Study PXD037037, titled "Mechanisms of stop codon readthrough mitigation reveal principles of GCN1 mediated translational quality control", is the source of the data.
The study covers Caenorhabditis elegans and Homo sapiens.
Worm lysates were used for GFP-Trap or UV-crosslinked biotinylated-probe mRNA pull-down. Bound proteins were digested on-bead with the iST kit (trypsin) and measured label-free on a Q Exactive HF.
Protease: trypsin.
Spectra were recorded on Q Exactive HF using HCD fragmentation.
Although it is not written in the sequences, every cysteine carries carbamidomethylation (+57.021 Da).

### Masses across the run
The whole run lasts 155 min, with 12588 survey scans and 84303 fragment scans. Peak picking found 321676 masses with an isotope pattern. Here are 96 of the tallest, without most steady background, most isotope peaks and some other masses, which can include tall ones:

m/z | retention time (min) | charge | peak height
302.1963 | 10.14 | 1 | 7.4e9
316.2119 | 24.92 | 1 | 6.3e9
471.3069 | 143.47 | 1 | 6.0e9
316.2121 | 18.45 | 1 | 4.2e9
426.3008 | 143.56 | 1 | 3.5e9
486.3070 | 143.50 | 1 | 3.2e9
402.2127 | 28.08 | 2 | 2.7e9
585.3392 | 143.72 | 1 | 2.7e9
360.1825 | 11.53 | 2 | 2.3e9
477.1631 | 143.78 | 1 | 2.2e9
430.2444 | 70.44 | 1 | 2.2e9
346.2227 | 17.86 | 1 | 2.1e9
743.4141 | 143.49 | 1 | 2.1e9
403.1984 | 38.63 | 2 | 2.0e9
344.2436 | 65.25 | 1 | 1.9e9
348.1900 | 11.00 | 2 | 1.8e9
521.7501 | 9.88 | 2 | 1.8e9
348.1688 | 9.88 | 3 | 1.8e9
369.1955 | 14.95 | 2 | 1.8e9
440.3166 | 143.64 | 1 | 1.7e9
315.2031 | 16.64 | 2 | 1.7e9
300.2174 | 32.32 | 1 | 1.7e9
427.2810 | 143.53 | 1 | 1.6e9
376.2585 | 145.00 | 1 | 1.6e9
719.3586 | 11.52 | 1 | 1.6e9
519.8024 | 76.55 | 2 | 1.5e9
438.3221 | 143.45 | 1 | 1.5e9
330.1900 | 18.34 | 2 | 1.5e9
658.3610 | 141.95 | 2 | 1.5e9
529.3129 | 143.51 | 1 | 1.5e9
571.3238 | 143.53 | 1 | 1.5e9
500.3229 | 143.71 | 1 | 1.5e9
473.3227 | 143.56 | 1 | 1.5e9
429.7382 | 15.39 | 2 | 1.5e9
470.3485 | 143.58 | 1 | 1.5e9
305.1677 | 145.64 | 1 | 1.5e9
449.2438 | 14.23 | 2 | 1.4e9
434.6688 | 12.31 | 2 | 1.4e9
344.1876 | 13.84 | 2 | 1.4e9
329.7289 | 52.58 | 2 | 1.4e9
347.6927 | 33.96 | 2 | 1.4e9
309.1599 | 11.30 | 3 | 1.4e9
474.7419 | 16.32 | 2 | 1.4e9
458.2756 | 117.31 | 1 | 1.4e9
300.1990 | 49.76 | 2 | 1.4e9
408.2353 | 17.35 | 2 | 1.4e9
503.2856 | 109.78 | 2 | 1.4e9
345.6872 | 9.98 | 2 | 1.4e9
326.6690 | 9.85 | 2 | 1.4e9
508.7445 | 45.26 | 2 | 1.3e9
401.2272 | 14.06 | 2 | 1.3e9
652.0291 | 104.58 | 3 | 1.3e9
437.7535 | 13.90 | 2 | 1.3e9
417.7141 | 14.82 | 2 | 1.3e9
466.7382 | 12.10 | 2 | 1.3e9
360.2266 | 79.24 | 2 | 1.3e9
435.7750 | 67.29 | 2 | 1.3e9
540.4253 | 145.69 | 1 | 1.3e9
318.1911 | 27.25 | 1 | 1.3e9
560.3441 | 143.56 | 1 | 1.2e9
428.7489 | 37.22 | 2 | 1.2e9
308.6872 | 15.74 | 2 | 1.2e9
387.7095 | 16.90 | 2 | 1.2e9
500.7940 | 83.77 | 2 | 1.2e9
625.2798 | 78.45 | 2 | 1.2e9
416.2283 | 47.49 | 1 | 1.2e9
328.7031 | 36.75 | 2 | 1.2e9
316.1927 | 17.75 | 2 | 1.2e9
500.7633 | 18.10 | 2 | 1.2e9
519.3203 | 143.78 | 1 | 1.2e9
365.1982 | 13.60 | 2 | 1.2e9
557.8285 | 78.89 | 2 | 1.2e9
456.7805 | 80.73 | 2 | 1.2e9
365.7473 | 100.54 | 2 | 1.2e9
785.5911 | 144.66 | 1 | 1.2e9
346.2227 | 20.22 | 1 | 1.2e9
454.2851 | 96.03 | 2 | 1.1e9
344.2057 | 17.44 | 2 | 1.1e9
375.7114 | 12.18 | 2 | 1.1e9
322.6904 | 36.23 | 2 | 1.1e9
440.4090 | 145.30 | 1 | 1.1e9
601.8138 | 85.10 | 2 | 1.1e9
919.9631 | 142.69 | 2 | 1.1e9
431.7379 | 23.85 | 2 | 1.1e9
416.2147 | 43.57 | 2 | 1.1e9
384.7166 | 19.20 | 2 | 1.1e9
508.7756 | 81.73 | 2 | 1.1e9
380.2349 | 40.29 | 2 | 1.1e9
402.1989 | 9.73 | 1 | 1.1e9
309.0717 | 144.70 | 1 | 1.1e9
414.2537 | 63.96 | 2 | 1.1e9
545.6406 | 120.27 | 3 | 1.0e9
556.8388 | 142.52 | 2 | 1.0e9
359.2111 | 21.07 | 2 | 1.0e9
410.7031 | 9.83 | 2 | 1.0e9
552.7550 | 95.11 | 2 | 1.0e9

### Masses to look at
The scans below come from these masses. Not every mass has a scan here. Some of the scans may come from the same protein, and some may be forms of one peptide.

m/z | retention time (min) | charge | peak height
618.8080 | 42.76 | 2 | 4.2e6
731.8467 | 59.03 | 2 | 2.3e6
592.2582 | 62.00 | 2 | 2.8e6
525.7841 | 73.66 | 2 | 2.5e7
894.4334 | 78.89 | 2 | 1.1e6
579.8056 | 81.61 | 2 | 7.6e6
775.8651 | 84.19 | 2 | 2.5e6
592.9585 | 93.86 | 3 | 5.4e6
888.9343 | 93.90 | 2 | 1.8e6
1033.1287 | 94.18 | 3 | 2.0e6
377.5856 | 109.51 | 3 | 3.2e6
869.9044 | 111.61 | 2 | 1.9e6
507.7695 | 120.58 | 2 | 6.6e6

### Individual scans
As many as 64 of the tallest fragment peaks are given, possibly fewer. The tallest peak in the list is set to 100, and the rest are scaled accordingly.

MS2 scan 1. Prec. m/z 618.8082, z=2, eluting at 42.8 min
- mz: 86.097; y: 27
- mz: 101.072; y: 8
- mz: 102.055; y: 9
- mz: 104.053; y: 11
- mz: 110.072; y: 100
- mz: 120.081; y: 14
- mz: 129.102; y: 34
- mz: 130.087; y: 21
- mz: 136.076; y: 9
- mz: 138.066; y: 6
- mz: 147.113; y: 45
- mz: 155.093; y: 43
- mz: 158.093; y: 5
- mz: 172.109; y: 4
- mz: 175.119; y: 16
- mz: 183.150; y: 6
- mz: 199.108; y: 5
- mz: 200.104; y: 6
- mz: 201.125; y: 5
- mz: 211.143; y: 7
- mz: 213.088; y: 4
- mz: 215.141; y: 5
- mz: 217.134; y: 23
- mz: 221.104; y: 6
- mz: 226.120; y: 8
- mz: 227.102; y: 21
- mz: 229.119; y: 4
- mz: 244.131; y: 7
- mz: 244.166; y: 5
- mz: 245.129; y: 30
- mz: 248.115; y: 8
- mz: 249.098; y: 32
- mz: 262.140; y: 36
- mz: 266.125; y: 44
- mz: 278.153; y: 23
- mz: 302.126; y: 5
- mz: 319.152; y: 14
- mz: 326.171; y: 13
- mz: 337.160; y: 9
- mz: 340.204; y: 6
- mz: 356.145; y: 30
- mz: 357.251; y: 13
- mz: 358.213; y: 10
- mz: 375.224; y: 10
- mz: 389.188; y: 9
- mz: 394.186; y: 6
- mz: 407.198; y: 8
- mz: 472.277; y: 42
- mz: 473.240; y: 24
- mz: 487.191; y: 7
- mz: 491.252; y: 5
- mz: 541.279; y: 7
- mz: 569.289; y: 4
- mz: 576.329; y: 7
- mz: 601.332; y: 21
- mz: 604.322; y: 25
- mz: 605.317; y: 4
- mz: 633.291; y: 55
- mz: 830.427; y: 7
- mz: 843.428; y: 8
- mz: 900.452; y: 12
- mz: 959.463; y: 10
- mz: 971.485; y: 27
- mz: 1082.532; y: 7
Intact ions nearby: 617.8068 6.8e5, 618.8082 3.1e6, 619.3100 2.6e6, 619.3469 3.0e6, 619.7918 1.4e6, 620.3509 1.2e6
Peptide: HQAGPLPEEMK
Confidence in the match: 0.99
Protein: Tyrosine-protein kinase receptor ver-3 (ver-3, Q21038)
Annotated peaks: y1+ at 147.113, y2+ at 278.153, y3+ at 407.198, y5+ at 633.291, y7+ at 843.428, y8+ at 900.452, y9+ at 971.485, b2+ at 266.125, b3+ at 337.160, b4+ at 394.186, b6+ at 604.322, b8+ at 830.427, b9+ at 959.463, y1-H2O+ at 129.102, y1-NH3+ at 130.087, y3-H2O+ at 389.188, y10-NH3+ at 1082.532, y10-H2O++ at 541.279, b2-H2O+ at 248.115, b2-NH3+ at 249.098, b3-H2O+ at 319.152, a6+ at 576.329, int QA-CO at 172.109, int PL-CO at 183.150, int PE-CO at 199.108, int QA at 200.104, int PL at 211.143, int AGP at 226.120, int PE at 227.102, int PEE at 356.145, L/I immonium at 86.097, Q immonium at 101.072, E immonium at 102.055, M immonium at 104.053, H immonium at 110.072

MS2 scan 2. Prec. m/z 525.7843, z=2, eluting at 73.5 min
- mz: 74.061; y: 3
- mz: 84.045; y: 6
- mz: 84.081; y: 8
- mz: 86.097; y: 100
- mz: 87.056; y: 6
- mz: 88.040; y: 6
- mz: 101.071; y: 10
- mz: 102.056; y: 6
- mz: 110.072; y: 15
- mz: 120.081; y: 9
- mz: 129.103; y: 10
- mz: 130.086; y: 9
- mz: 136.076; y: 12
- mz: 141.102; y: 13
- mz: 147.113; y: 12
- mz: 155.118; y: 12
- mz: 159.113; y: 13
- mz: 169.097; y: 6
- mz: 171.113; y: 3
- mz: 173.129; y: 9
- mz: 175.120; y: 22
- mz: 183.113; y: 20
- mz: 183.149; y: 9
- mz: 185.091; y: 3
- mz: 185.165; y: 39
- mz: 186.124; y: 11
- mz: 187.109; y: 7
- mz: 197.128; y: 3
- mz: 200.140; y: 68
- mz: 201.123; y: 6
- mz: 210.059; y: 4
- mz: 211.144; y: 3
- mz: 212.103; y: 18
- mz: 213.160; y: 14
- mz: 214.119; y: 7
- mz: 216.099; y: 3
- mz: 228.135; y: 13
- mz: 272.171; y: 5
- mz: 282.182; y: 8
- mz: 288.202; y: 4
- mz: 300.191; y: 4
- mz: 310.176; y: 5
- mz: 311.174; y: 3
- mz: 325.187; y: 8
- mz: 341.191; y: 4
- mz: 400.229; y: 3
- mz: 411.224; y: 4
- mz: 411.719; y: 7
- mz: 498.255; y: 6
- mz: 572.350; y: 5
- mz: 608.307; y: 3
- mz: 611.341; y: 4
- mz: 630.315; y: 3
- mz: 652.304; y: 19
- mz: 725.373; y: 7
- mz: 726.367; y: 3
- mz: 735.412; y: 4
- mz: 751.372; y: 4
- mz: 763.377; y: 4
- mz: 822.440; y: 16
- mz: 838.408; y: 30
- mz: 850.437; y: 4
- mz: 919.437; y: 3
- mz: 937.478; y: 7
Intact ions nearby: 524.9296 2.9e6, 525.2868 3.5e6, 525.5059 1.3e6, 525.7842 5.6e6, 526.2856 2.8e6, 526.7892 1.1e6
Peptide: LVSVGGTFDR
Confidence in the match: 0.80
Protein: Tyrosine-protein kinase receptor ver-3 (ver-3, Q21038), if the peptide is right
Annotated peaks: y1+ at 175.120, y6+ at 652.304, y7+ at 751.372, y8+ at 838.408, y9+ at 937.478, b2+ at 213.160, b3+ at 300.191, b3-H2O+ at 282.182, a2+ at 185.165, int VGG at 214.119, int GGT at 216.099, T immonium at 74.061, L/I immonium at 86.097, D immonium at 88.040, F immonium at 120.081

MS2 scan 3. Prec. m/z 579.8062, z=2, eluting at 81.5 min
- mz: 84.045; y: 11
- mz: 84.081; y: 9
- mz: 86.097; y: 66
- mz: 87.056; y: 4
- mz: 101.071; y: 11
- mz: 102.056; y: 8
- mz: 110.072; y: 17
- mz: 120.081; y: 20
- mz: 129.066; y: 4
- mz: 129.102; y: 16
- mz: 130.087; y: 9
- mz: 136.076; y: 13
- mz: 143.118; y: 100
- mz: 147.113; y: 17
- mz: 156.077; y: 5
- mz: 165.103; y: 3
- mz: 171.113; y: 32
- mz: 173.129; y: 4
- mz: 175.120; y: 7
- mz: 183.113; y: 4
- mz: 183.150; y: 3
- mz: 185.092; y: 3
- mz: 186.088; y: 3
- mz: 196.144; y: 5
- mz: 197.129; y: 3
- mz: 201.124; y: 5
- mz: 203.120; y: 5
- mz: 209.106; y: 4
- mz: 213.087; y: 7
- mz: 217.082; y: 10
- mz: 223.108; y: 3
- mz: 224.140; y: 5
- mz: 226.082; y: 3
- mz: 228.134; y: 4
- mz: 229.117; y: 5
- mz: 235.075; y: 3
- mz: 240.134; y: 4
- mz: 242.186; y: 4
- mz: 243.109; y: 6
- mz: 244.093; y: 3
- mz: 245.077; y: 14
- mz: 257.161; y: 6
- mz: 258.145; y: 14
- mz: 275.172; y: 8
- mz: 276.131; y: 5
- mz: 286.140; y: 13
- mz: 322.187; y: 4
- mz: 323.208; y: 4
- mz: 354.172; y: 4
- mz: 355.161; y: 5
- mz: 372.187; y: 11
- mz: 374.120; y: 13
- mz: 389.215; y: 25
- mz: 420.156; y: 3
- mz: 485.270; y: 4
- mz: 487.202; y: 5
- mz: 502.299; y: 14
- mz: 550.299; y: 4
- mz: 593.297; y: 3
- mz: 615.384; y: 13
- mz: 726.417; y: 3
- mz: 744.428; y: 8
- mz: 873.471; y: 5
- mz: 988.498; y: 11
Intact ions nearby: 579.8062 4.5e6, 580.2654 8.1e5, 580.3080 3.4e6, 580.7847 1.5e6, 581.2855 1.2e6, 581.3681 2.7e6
Peptide: GLDEELLNQK
Confidence in the match: 0.99
Protein: Methyltransferase-like protein 13 (CELE_Y34B4A.7, Q9N470)
Annotated peaks: y1+ at 147.113, y2+ at 275.172, y3+ at 389.215, y4+ at 502.299, y5+ at 615.384, y6+ at 744.428, y7+ at 873.471, y8+ at 988.498, b2+ at 171.113, b3+ at 286.140, y1-H2O+ at 129.102, y1-NH3+ at 130.087, y2-H2O+ at 257.161, y3-NH3+ at 372.187, y4-NH3+ at 485.270, y6-H2O+ at 726.417, a2+ at 143.118, a3+ at 258.145, int LD-CO at 201.124, int DE-CO at 217.082, int LN at 228.134, int LD at 229.117, int NQ at 243.109, int DE at 245.077, int DEE at 374.120, int LDEE at 487.202, E-H2O immonium at 84.045, K-NH3 immonium at 84.081, L/I immonium at 86.097, N immonium at 87.056, Q immonium at 101.071, E immonium at 102.056

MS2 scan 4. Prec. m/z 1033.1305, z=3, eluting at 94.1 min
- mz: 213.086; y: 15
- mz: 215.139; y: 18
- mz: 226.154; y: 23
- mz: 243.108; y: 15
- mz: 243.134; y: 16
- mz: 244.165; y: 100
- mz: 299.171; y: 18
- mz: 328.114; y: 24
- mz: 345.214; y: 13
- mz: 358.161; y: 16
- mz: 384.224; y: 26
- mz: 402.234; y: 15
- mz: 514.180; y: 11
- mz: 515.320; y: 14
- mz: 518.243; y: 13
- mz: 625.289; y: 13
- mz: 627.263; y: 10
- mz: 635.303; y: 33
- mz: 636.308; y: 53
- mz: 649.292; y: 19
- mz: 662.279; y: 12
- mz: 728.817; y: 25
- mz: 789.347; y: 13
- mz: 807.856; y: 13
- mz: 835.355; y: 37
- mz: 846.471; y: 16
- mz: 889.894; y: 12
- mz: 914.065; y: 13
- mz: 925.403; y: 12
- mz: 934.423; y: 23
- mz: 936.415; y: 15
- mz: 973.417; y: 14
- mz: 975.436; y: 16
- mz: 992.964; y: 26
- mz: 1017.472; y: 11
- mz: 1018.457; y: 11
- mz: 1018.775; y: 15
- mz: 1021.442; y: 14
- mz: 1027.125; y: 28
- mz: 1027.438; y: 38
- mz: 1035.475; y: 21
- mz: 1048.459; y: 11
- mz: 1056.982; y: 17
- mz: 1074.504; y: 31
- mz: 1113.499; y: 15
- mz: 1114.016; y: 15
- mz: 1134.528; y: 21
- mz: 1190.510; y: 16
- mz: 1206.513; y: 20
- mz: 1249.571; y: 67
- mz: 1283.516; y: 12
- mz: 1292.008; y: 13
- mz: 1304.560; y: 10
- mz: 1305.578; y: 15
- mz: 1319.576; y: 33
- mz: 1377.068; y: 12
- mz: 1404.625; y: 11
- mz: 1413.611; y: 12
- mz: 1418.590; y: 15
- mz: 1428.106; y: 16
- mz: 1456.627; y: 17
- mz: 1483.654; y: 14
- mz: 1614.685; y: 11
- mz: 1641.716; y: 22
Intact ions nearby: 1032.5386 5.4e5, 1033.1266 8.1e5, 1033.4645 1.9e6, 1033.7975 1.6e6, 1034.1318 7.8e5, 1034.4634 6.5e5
Peptide: LEDPDDGELEIDVTNDDHPSTASNGGAANK picked at isotope +1
Confidence in the match: 0.55
Protein: Transcription factor unc-37 (unc-37, O02482), if the peptide is right
Annotated peaks: y12+ at 1074.504, y21++ at 1056.982, y22++ at 1113.499, b2+ at 243.134, b3+ at 358.161, b28++ at 1418.590, y21-NH3++ at 1048.459, a2+ at 215.139, precursor-NH3+++ at 1027.125

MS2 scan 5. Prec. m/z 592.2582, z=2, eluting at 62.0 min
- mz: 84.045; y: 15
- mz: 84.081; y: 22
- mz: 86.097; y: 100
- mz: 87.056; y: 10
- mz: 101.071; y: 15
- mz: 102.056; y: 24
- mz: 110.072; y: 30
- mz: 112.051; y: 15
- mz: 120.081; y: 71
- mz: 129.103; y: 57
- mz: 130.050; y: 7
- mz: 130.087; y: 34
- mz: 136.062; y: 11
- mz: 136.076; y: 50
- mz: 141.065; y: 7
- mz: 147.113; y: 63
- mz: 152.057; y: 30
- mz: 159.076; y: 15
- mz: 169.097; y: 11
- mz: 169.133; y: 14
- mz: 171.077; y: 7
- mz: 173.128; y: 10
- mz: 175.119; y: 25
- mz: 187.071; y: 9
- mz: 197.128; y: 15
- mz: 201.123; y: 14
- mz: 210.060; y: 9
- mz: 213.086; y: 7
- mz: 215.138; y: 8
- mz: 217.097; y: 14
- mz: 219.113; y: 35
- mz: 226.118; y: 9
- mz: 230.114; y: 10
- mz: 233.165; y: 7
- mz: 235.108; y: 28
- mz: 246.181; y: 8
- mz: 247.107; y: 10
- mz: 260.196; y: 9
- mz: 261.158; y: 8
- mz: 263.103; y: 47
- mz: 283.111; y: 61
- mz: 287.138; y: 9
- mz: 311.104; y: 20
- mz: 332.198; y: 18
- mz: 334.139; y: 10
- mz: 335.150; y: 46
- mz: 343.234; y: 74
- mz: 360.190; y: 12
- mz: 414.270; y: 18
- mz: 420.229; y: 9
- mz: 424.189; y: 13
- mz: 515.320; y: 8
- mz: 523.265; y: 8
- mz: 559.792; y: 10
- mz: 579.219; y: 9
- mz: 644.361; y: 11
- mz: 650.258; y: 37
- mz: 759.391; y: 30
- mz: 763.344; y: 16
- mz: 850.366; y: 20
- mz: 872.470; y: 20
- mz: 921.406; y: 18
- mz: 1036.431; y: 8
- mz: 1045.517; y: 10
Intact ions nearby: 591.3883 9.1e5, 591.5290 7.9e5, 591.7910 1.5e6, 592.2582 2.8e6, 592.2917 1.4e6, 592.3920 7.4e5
Peptide: FDASLAEDCR
Confidence in the match: 0.99
Protein: TASPase homolog (tasp-1, G5EF83)
Annotated peaks: y1+ at 175.119, y2+ at 335.150, y4+ at 579.219, y5+ at 650.258, y6+ at 763.344, y7+ at 850.366, y8+ at 921.406, y9+ at 1036.431, b2+ at 263.103, b3+ at 334.139, a2+ at 235.108, E-H2O immonium at 84.045, L/I immonium at 86.097, E immonium at 102.056, F immonium at 120.081
Likely also present: M(+15.99)YLDETAPVK (2+, m/z 591.79): y1+ at 147.113, y2+ at 246.181, b2+ at 311.104, y3+ at 343.234, y4+ at 414.270, b3+ at 424.189, y5+ at 515.320, y6+ at 644.361, y7+ at 759.391, y8+ at 872.470

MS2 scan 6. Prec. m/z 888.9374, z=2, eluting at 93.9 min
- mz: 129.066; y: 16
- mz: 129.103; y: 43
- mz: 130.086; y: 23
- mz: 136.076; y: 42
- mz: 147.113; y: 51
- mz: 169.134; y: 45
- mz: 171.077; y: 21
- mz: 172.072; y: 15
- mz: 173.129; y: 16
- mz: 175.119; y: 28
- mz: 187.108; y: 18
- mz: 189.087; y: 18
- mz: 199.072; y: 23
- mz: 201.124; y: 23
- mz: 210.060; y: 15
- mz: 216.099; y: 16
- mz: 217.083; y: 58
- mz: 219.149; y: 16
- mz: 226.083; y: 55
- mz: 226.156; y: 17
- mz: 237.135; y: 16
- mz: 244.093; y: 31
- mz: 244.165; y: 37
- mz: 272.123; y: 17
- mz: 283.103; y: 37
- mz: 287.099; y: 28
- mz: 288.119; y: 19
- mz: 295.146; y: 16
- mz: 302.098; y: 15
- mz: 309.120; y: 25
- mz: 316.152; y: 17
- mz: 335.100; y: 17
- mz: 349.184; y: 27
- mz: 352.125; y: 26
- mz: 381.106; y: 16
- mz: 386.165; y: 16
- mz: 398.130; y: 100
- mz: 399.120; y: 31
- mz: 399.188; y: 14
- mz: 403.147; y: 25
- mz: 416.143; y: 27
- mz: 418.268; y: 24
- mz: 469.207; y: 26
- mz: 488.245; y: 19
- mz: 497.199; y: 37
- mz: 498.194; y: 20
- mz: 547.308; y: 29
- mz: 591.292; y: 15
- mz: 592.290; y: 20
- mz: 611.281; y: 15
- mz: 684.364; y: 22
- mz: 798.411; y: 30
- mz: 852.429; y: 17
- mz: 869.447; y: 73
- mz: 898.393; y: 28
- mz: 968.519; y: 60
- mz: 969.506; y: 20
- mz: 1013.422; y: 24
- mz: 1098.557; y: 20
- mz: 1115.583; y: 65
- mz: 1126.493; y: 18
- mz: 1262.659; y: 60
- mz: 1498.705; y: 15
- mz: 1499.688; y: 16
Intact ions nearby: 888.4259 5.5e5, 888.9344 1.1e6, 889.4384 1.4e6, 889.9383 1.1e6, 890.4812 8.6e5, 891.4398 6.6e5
Peptide: ENGDVFFVANHEGTIK
Confidence in the match: 0.99
Protein: Eukaryotic translation initiation factor 3 subunit K (eif-3.K, Q9XUP3)
Annotated peaks: y1+ at 147.113, y4+ at 418.268, y5+ at 547.308, y6+ at 684.364, y7+ at 798.411, y8+ at 869.447, y9+ at 968.519, y10+ at 1115.583, y11+ at 1262.659, b2+ at 244.093, b4+ at 416.143, y1-H2O+ at 129.103, y1-NH3+ at 130.086, y8-NH3+ at 852.429, y10-NH3+ at 1098.557, b2-H2O+ at 226.083, b3-H2O+ at 283.103, b4-H2O+ at 398.130, b4-NH3+ at 399.120, b5-H2O+ at 497.199, a2+ at 216.099, int NG at 172.072, int GDV at 272.123, int NGD at 287.099, int EGT at 288.119, int FF at 295.146, int NGDV at 386.165

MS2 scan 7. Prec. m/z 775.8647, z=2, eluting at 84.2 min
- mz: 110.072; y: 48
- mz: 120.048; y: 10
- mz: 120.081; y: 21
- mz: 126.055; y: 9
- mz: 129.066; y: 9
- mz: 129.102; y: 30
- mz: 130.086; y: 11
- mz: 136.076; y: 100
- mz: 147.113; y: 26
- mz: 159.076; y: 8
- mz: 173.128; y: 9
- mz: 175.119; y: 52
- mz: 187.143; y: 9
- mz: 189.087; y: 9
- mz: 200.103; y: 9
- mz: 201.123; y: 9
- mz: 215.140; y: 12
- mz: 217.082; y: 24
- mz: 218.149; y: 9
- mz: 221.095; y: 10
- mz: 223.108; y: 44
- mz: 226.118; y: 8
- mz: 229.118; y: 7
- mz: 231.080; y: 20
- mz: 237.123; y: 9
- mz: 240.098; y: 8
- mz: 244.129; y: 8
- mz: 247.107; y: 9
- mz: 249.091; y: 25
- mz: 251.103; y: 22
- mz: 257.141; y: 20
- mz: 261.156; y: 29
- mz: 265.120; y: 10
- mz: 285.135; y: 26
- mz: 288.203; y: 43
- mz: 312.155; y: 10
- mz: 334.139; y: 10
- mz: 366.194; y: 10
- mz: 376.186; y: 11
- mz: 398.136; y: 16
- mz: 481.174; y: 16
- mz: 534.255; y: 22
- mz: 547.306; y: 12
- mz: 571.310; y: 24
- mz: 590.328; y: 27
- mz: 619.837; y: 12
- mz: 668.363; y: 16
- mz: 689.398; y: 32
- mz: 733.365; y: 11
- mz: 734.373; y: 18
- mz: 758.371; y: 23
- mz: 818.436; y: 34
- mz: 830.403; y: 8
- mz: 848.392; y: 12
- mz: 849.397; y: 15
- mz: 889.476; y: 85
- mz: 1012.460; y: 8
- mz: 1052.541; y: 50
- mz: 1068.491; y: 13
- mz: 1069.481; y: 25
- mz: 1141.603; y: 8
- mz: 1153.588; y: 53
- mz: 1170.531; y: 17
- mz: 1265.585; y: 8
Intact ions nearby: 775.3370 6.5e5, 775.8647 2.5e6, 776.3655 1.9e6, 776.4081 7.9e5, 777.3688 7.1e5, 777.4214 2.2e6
Peptide: SYM(+15.99)TYAEVSNTLR
Confidence in the match: 0.99
Protein: Transcription factor unc-37 (unc-37, O02482)
Annotated peaks: y1+ at 175.119, y2+ at 288.203, y5+ at 590.328, y6+ at 689.398, y7+ at 818.436, y8+ at 889.476, y9+ at 1052.541, y10+ at 1153.588, b2+ at 251.103, b3+ at 398.136, b3-CH4SO+ at 334.139, b4-H2O+ at 481.174, a2+ at 223.108, int TL-CO at 187.143, int EV-CO at 201.123, int TL at 215.140, int M(+15.99)T-CO at 221.095, int EV at 229.118, int M(+15.99)T-H2O at 231.080, int TY-CO at 237.123, int TY-H2O at 247.107, int M(+15.99)T at 249.091, int TY at 265.120, Y immonium at 136.076

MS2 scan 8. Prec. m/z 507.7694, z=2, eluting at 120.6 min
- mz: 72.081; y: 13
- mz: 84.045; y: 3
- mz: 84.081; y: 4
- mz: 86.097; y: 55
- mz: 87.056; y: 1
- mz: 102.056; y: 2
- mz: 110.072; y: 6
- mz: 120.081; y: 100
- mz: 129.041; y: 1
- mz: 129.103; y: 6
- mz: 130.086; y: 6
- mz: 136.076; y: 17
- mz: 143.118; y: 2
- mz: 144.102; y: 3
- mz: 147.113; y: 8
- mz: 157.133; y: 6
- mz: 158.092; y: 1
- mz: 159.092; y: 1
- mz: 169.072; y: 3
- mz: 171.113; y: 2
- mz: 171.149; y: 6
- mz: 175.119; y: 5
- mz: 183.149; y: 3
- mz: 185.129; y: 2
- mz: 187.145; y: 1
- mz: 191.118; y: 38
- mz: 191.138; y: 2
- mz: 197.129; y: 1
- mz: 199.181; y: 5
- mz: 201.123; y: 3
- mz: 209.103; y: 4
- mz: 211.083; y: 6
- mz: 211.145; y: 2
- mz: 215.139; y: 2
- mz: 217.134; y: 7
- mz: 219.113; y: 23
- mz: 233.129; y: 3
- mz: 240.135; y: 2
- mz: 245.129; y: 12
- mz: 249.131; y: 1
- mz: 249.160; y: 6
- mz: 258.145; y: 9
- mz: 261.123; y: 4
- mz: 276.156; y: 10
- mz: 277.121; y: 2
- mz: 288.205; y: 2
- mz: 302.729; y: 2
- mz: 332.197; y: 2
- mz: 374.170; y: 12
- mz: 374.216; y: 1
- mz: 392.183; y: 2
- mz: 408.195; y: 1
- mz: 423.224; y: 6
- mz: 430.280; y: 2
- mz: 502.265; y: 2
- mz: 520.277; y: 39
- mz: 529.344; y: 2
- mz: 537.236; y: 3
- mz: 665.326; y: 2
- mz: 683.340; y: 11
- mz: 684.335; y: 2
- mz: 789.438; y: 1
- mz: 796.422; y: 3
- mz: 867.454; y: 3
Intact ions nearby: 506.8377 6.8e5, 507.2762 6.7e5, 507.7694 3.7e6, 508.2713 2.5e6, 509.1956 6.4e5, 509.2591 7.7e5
Peptide: FAIYPFEK
Confidence in the match: 0.99
Protein: Tyrosine-protein kinase receptor ver-3 (ver-3, Q21038)
Annotated peaks: y1+ at 147.113, y2+ at 276.156, y3+ at 423.224, y4+ at 520.277, y5+ at 683.340, y6+ at 796.422, y7+ at 867.454, b2+ at 219.113, b3+ at 332.197, y1-H2O+ at 129.103, y1-NH3+ at 130.086, y2-H2O+ at 258.145, y4-H2O+ at 502.265, y5-H2O+ at 665.326, a2+ at 191.118, int AI-CO at 157.133, int AI at 185.129, int PF-CO at 217.134, int YP-CO at 233.129, int PF at 245.129, int YP at 261.123, int FE at 277.121, int PFE at 374.170, int YPF at 408.195, int YPFE at 537.236, E-H2O immonium at 84.045, K-NH3 immonium at 84.081, L/I immonium at 86.097, E immonium at 102.056, F immonium at 120.081, Y immonium at 136.076

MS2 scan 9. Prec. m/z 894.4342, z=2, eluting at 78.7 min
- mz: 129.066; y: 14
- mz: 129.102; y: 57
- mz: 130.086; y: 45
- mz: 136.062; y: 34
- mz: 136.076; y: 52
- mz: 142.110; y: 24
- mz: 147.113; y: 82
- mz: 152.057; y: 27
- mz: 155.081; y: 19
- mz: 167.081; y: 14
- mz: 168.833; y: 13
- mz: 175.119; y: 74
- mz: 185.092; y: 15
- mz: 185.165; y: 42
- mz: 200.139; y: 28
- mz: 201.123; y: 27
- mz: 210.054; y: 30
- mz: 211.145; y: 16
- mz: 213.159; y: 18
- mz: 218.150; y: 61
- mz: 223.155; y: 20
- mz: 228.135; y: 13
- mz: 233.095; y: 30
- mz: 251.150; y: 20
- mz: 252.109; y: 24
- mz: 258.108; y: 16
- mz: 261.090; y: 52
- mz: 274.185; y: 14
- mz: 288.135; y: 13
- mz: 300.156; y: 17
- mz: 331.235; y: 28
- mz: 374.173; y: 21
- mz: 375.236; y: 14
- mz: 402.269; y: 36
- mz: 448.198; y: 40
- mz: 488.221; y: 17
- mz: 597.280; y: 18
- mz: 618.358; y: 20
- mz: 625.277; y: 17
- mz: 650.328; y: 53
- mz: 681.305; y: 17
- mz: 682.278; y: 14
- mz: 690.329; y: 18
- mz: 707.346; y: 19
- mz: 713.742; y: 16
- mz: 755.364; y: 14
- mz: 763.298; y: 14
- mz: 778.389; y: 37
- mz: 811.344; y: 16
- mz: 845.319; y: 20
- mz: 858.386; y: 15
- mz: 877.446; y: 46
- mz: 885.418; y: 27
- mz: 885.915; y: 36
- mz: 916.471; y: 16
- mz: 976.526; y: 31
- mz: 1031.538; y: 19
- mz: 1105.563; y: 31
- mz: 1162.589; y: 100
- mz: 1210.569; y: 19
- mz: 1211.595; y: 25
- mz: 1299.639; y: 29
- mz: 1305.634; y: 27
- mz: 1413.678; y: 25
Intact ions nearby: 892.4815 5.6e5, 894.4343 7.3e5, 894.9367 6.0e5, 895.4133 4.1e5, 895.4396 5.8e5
Peptide: MELNHGEVVCAATISR picked at isotope +1
Confidence in the match: 0.99
Protein: Transcription factor unc-37 (unc-37, O02482)
Annotated peaks: y1+ at 175.119, y3+ at 375.236, y6+ at 618.358, y7+ at 778.389, y8+ at 877.446, y9+ at 976.526, y10+ at 1105.563, y11+ at 1162.589, y12+ at 1299.639, y12++ at 650.328, y13+ at 1413.678, y13++ at 707.346, b2+ at 261.090, b3+ at 374.173, b4+ at 488.221, b5+ at 625.277, b7+ at 811.344, a2+ at 233.095, a5+ at 597.280, precursor-NH3++ at 885.418, precursor-NH3++ isotope at 885.915

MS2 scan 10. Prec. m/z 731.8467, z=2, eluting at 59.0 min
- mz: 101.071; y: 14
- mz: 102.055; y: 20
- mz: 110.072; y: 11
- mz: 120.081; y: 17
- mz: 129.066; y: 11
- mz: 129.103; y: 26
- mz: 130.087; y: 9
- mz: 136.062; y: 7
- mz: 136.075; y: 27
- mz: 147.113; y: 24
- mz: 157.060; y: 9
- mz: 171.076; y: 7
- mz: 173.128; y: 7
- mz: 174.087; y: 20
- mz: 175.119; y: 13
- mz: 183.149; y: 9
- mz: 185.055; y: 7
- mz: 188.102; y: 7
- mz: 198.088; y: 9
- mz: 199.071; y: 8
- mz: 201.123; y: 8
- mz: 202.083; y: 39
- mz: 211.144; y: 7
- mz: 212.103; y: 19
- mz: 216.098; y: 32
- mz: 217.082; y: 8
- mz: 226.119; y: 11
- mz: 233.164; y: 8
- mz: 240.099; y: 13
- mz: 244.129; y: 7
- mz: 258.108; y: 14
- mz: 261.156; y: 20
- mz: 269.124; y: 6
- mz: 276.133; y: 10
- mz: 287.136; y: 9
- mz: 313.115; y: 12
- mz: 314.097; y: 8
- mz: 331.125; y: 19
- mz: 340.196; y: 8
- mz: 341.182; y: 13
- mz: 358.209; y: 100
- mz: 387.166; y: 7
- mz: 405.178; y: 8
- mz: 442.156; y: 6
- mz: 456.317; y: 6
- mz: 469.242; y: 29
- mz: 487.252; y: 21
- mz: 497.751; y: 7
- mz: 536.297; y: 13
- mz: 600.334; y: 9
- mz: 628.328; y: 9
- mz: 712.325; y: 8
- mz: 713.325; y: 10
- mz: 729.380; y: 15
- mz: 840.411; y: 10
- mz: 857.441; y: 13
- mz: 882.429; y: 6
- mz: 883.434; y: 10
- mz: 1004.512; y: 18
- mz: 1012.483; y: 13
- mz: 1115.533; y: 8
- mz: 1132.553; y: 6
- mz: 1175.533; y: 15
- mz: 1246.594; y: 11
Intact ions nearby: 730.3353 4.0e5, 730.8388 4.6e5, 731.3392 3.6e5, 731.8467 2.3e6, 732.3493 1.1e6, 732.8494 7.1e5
Peptide: NSEQFQEIEPNK
Confidence in the match: 0.99
Protein: Tyrosine-protein kinase receptor ver-3 (ver-3, Q21038)
Annotated peaks: y1+ at 147.113, y2+ at 261.156, y3+ at 358.209, y4+ at 487.252, y5+ at 600.334, y6+ at 729.380, y7+ at 857.441, y8+ at 1004.512, y9+ at 1132.553, b2+ at 202.083, b3+ at 331.125, y1-H2O+ at 129.103, y1-NH3+ at 130.087, y2-NH3+ at 244.129, y3-H2O+ at 340.196, y3-NH3+ at 341.182, y4-H2O+ at 469.242, y7-NH3+ at 840.411, y9-NH3+ at 1115.533, b2-NH3+ at 185.055, b3-H2O+ at 313.115, b3-NH3+ at 314.097, b4-NH3+ at 442.156, a2+ at 174.087, int SE-H2O at 199.071, int PN at 212.103, int SE at 217.082, int EQ-H2O at 240.099, int EQ at 258.108, int QF at 276.133, int EQF-H2O at 387.166, int EQF at 405.178, Q immonium at 101.071, E immonium at 102.055, F immonium at 120.081

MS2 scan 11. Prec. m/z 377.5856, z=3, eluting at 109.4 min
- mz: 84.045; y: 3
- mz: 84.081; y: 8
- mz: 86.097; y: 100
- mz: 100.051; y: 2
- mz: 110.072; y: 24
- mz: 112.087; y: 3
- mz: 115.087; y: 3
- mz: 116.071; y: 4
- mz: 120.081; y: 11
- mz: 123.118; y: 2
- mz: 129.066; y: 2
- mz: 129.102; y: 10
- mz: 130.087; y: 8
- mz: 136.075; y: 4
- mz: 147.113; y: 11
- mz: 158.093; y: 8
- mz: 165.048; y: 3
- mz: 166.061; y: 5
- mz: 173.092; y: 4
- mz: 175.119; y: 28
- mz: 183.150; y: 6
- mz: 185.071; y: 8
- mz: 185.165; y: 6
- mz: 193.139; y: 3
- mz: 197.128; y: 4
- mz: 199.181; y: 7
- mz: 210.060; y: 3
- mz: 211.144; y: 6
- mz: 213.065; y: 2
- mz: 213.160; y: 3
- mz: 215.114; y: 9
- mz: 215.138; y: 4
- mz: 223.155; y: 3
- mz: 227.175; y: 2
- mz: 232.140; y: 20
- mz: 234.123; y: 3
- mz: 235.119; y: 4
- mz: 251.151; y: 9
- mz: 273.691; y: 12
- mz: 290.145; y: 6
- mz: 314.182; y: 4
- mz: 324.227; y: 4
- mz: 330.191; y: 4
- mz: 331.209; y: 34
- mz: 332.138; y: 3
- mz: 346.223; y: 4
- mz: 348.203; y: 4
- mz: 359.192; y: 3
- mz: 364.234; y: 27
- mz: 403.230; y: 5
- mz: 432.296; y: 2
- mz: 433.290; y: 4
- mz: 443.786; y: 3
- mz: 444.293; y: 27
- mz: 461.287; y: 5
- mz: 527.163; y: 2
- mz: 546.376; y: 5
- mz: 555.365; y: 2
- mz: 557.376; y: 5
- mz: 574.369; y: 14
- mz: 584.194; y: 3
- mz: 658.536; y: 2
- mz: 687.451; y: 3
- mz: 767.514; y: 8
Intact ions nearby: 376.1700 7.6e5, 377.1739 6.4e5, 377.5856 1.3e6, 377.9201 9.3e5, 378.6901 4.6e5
Peptide: LLHPLILVGR
Confidence in the match: 0.99
Protein: TASPase homolog (tasp-1, G5EF83)
Annotated peaks: y1+ at 175.119, y2+ at 232.140, y3+ at 331.209, y4+ at 444.293, y5+ at 557.376, y7+ at 767.514, b2+ at 227.175, b3+ at 364.234, b4+ at 461.287, b5+ at 574.369, b6+ at 687.451, y1-NH3+ at 158.093, y2-NH3+ at 215.114, y3-NH3+ at 314.182, b3-H2O+ at 346.223, a2+ at 199.181, a4+ at 433.290, a5+ at 546.376, int PL-CO at 183.150, int LV-CO at 185.165, int PL at 211.144, int LV at 213.160, int LH-CO at 223.155, int HP at 235.119, int LH at 251.151, int PLI at 324.227, int LHP at 348.203, L/I immonium at 86.097, H immonium at 110.072, R-NH3 immonium at 112.087

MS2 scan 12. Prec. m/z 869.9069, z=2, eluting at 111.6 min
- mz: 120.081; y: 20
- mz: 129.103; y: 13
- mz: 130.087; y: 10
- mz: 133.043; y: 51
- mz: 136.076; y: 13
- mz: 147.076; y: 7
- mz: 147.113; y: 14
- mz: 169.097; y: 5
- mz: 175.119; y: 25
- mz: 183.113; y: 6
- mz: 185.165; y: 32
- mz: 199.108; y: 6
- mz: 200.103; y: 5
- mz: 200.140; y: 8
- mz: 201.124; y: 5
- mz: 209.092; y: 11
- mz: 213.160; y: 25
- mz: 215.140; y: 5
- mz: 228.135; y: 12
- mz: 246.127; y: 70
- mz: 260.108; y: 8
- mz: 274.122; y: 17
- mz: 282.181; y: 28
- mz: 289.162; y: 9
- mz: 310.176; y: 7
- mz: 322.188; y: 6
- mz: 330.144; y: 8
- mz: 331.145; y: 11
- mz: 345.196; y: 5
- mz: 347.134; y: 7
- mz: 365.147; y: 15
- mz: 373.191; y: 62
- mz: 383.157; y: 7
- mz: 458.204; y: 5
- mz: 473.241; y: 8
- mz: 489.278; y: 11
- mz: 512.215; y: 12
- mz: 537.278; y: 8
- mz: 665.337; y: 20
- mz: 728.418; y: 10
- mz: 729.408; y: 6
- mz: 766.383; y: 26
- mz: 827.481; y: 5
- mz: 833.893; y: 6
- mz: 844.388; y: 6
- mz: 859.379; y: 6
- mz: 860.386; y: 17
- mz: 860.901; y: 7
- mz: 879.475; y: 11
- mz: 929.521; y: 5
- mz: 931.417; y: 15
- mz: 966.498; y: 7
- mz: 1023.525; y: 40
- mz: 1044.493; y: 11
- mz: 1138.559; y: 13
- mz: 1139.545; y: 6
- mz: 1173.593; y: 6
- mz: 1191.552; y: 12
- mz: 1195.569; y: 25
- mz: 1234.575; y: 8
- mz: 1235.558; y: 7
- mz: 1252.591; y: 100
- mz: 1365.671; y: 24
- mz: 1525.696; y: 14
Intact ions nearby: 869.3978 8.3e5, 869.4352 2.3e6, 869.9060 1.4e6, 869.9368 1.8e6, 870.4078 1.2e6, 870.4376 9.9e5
Peptide: EPSSFFISNQEYYK
Confidence in the match: 0.95
Protein: Tyrosine-protein kinase receptor ver-3 (ver-3, Q21038)
Annotated peaks: y1+ at 147.113, y2+ at 310.176, y3+ at 473.241, y6+ at 844.388, y7+ at 931.417, y8+ at 1044.493, y1-H2O+ at 129.103, y1-NH3+ at 130.087, b2-H2O+ at 209.092, b4-H2O+ at 383.157, a2+ at 199.108, precursor-H2O++ at 860.901, F immonium at 120.081, Y immonium at 136.076

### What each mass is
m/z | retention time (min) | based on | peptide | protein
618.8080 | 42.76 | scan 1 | HQAGPLPEEMK | ver-3
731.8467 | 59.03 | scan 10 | NSEQFQEIEPNK | ver-3
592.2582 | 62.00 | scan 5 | FDASLAEDCR | tasp-1
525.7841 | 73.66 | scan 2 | LVSVGGTFDR (uncertain) | ver-3, if the peptide is right
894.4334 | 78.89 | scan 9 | MELNHGEVVCAATISR picked at isotope +1 | unc-37
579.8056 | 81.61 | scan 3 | GLDEELLNQK | Methyltransferase-like protein 13 (Q9N470)
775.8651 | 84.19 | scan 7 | SYM(+15.99)TYAEVSNTLR | unc-37
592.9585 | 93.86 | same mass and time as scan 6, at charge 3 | ENGDVFFVANHEGTIK | eif-3.K
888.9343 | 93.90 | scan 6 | ENGDVFFVANHEGTIK | eif-3.K
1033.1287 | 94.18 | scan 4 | LEDPDDGELEIDVTNDDHPSTASNGGAANK picked at isotope +1 (uncertain) | unc-37, if the peptide is right
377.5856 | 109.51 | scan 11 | LLHPLILVGR | tasp-1
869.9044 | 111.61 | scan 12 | EPSSFFISNQEYYK | ver-3
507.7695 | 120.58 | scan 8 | FAIYPFEK | ver-3

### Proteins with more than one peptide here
- Scans 1, 8, 10 and 12: 4 peptides of Tyrosine-protein kinase receptor ver-3 (ver-3, Q21038). These scans cover residues 362-369, 462-475, 502-513 and 813-823 of its 1227 residues. Scan 2 may belong here too.
- Scans 5 and 11: 2 peptides of TASPase homolog (tasp-1, G5EF83). These scans cover residues 17-26 and 105-114 of its 331 residues.
- Scans 7 and 9: 2 peptides of Transcription factor unc-37 (unc-37, O02482). These scans cover residues 43-55 and 317-332 of its 612 residues. Scan 4 may belong here too.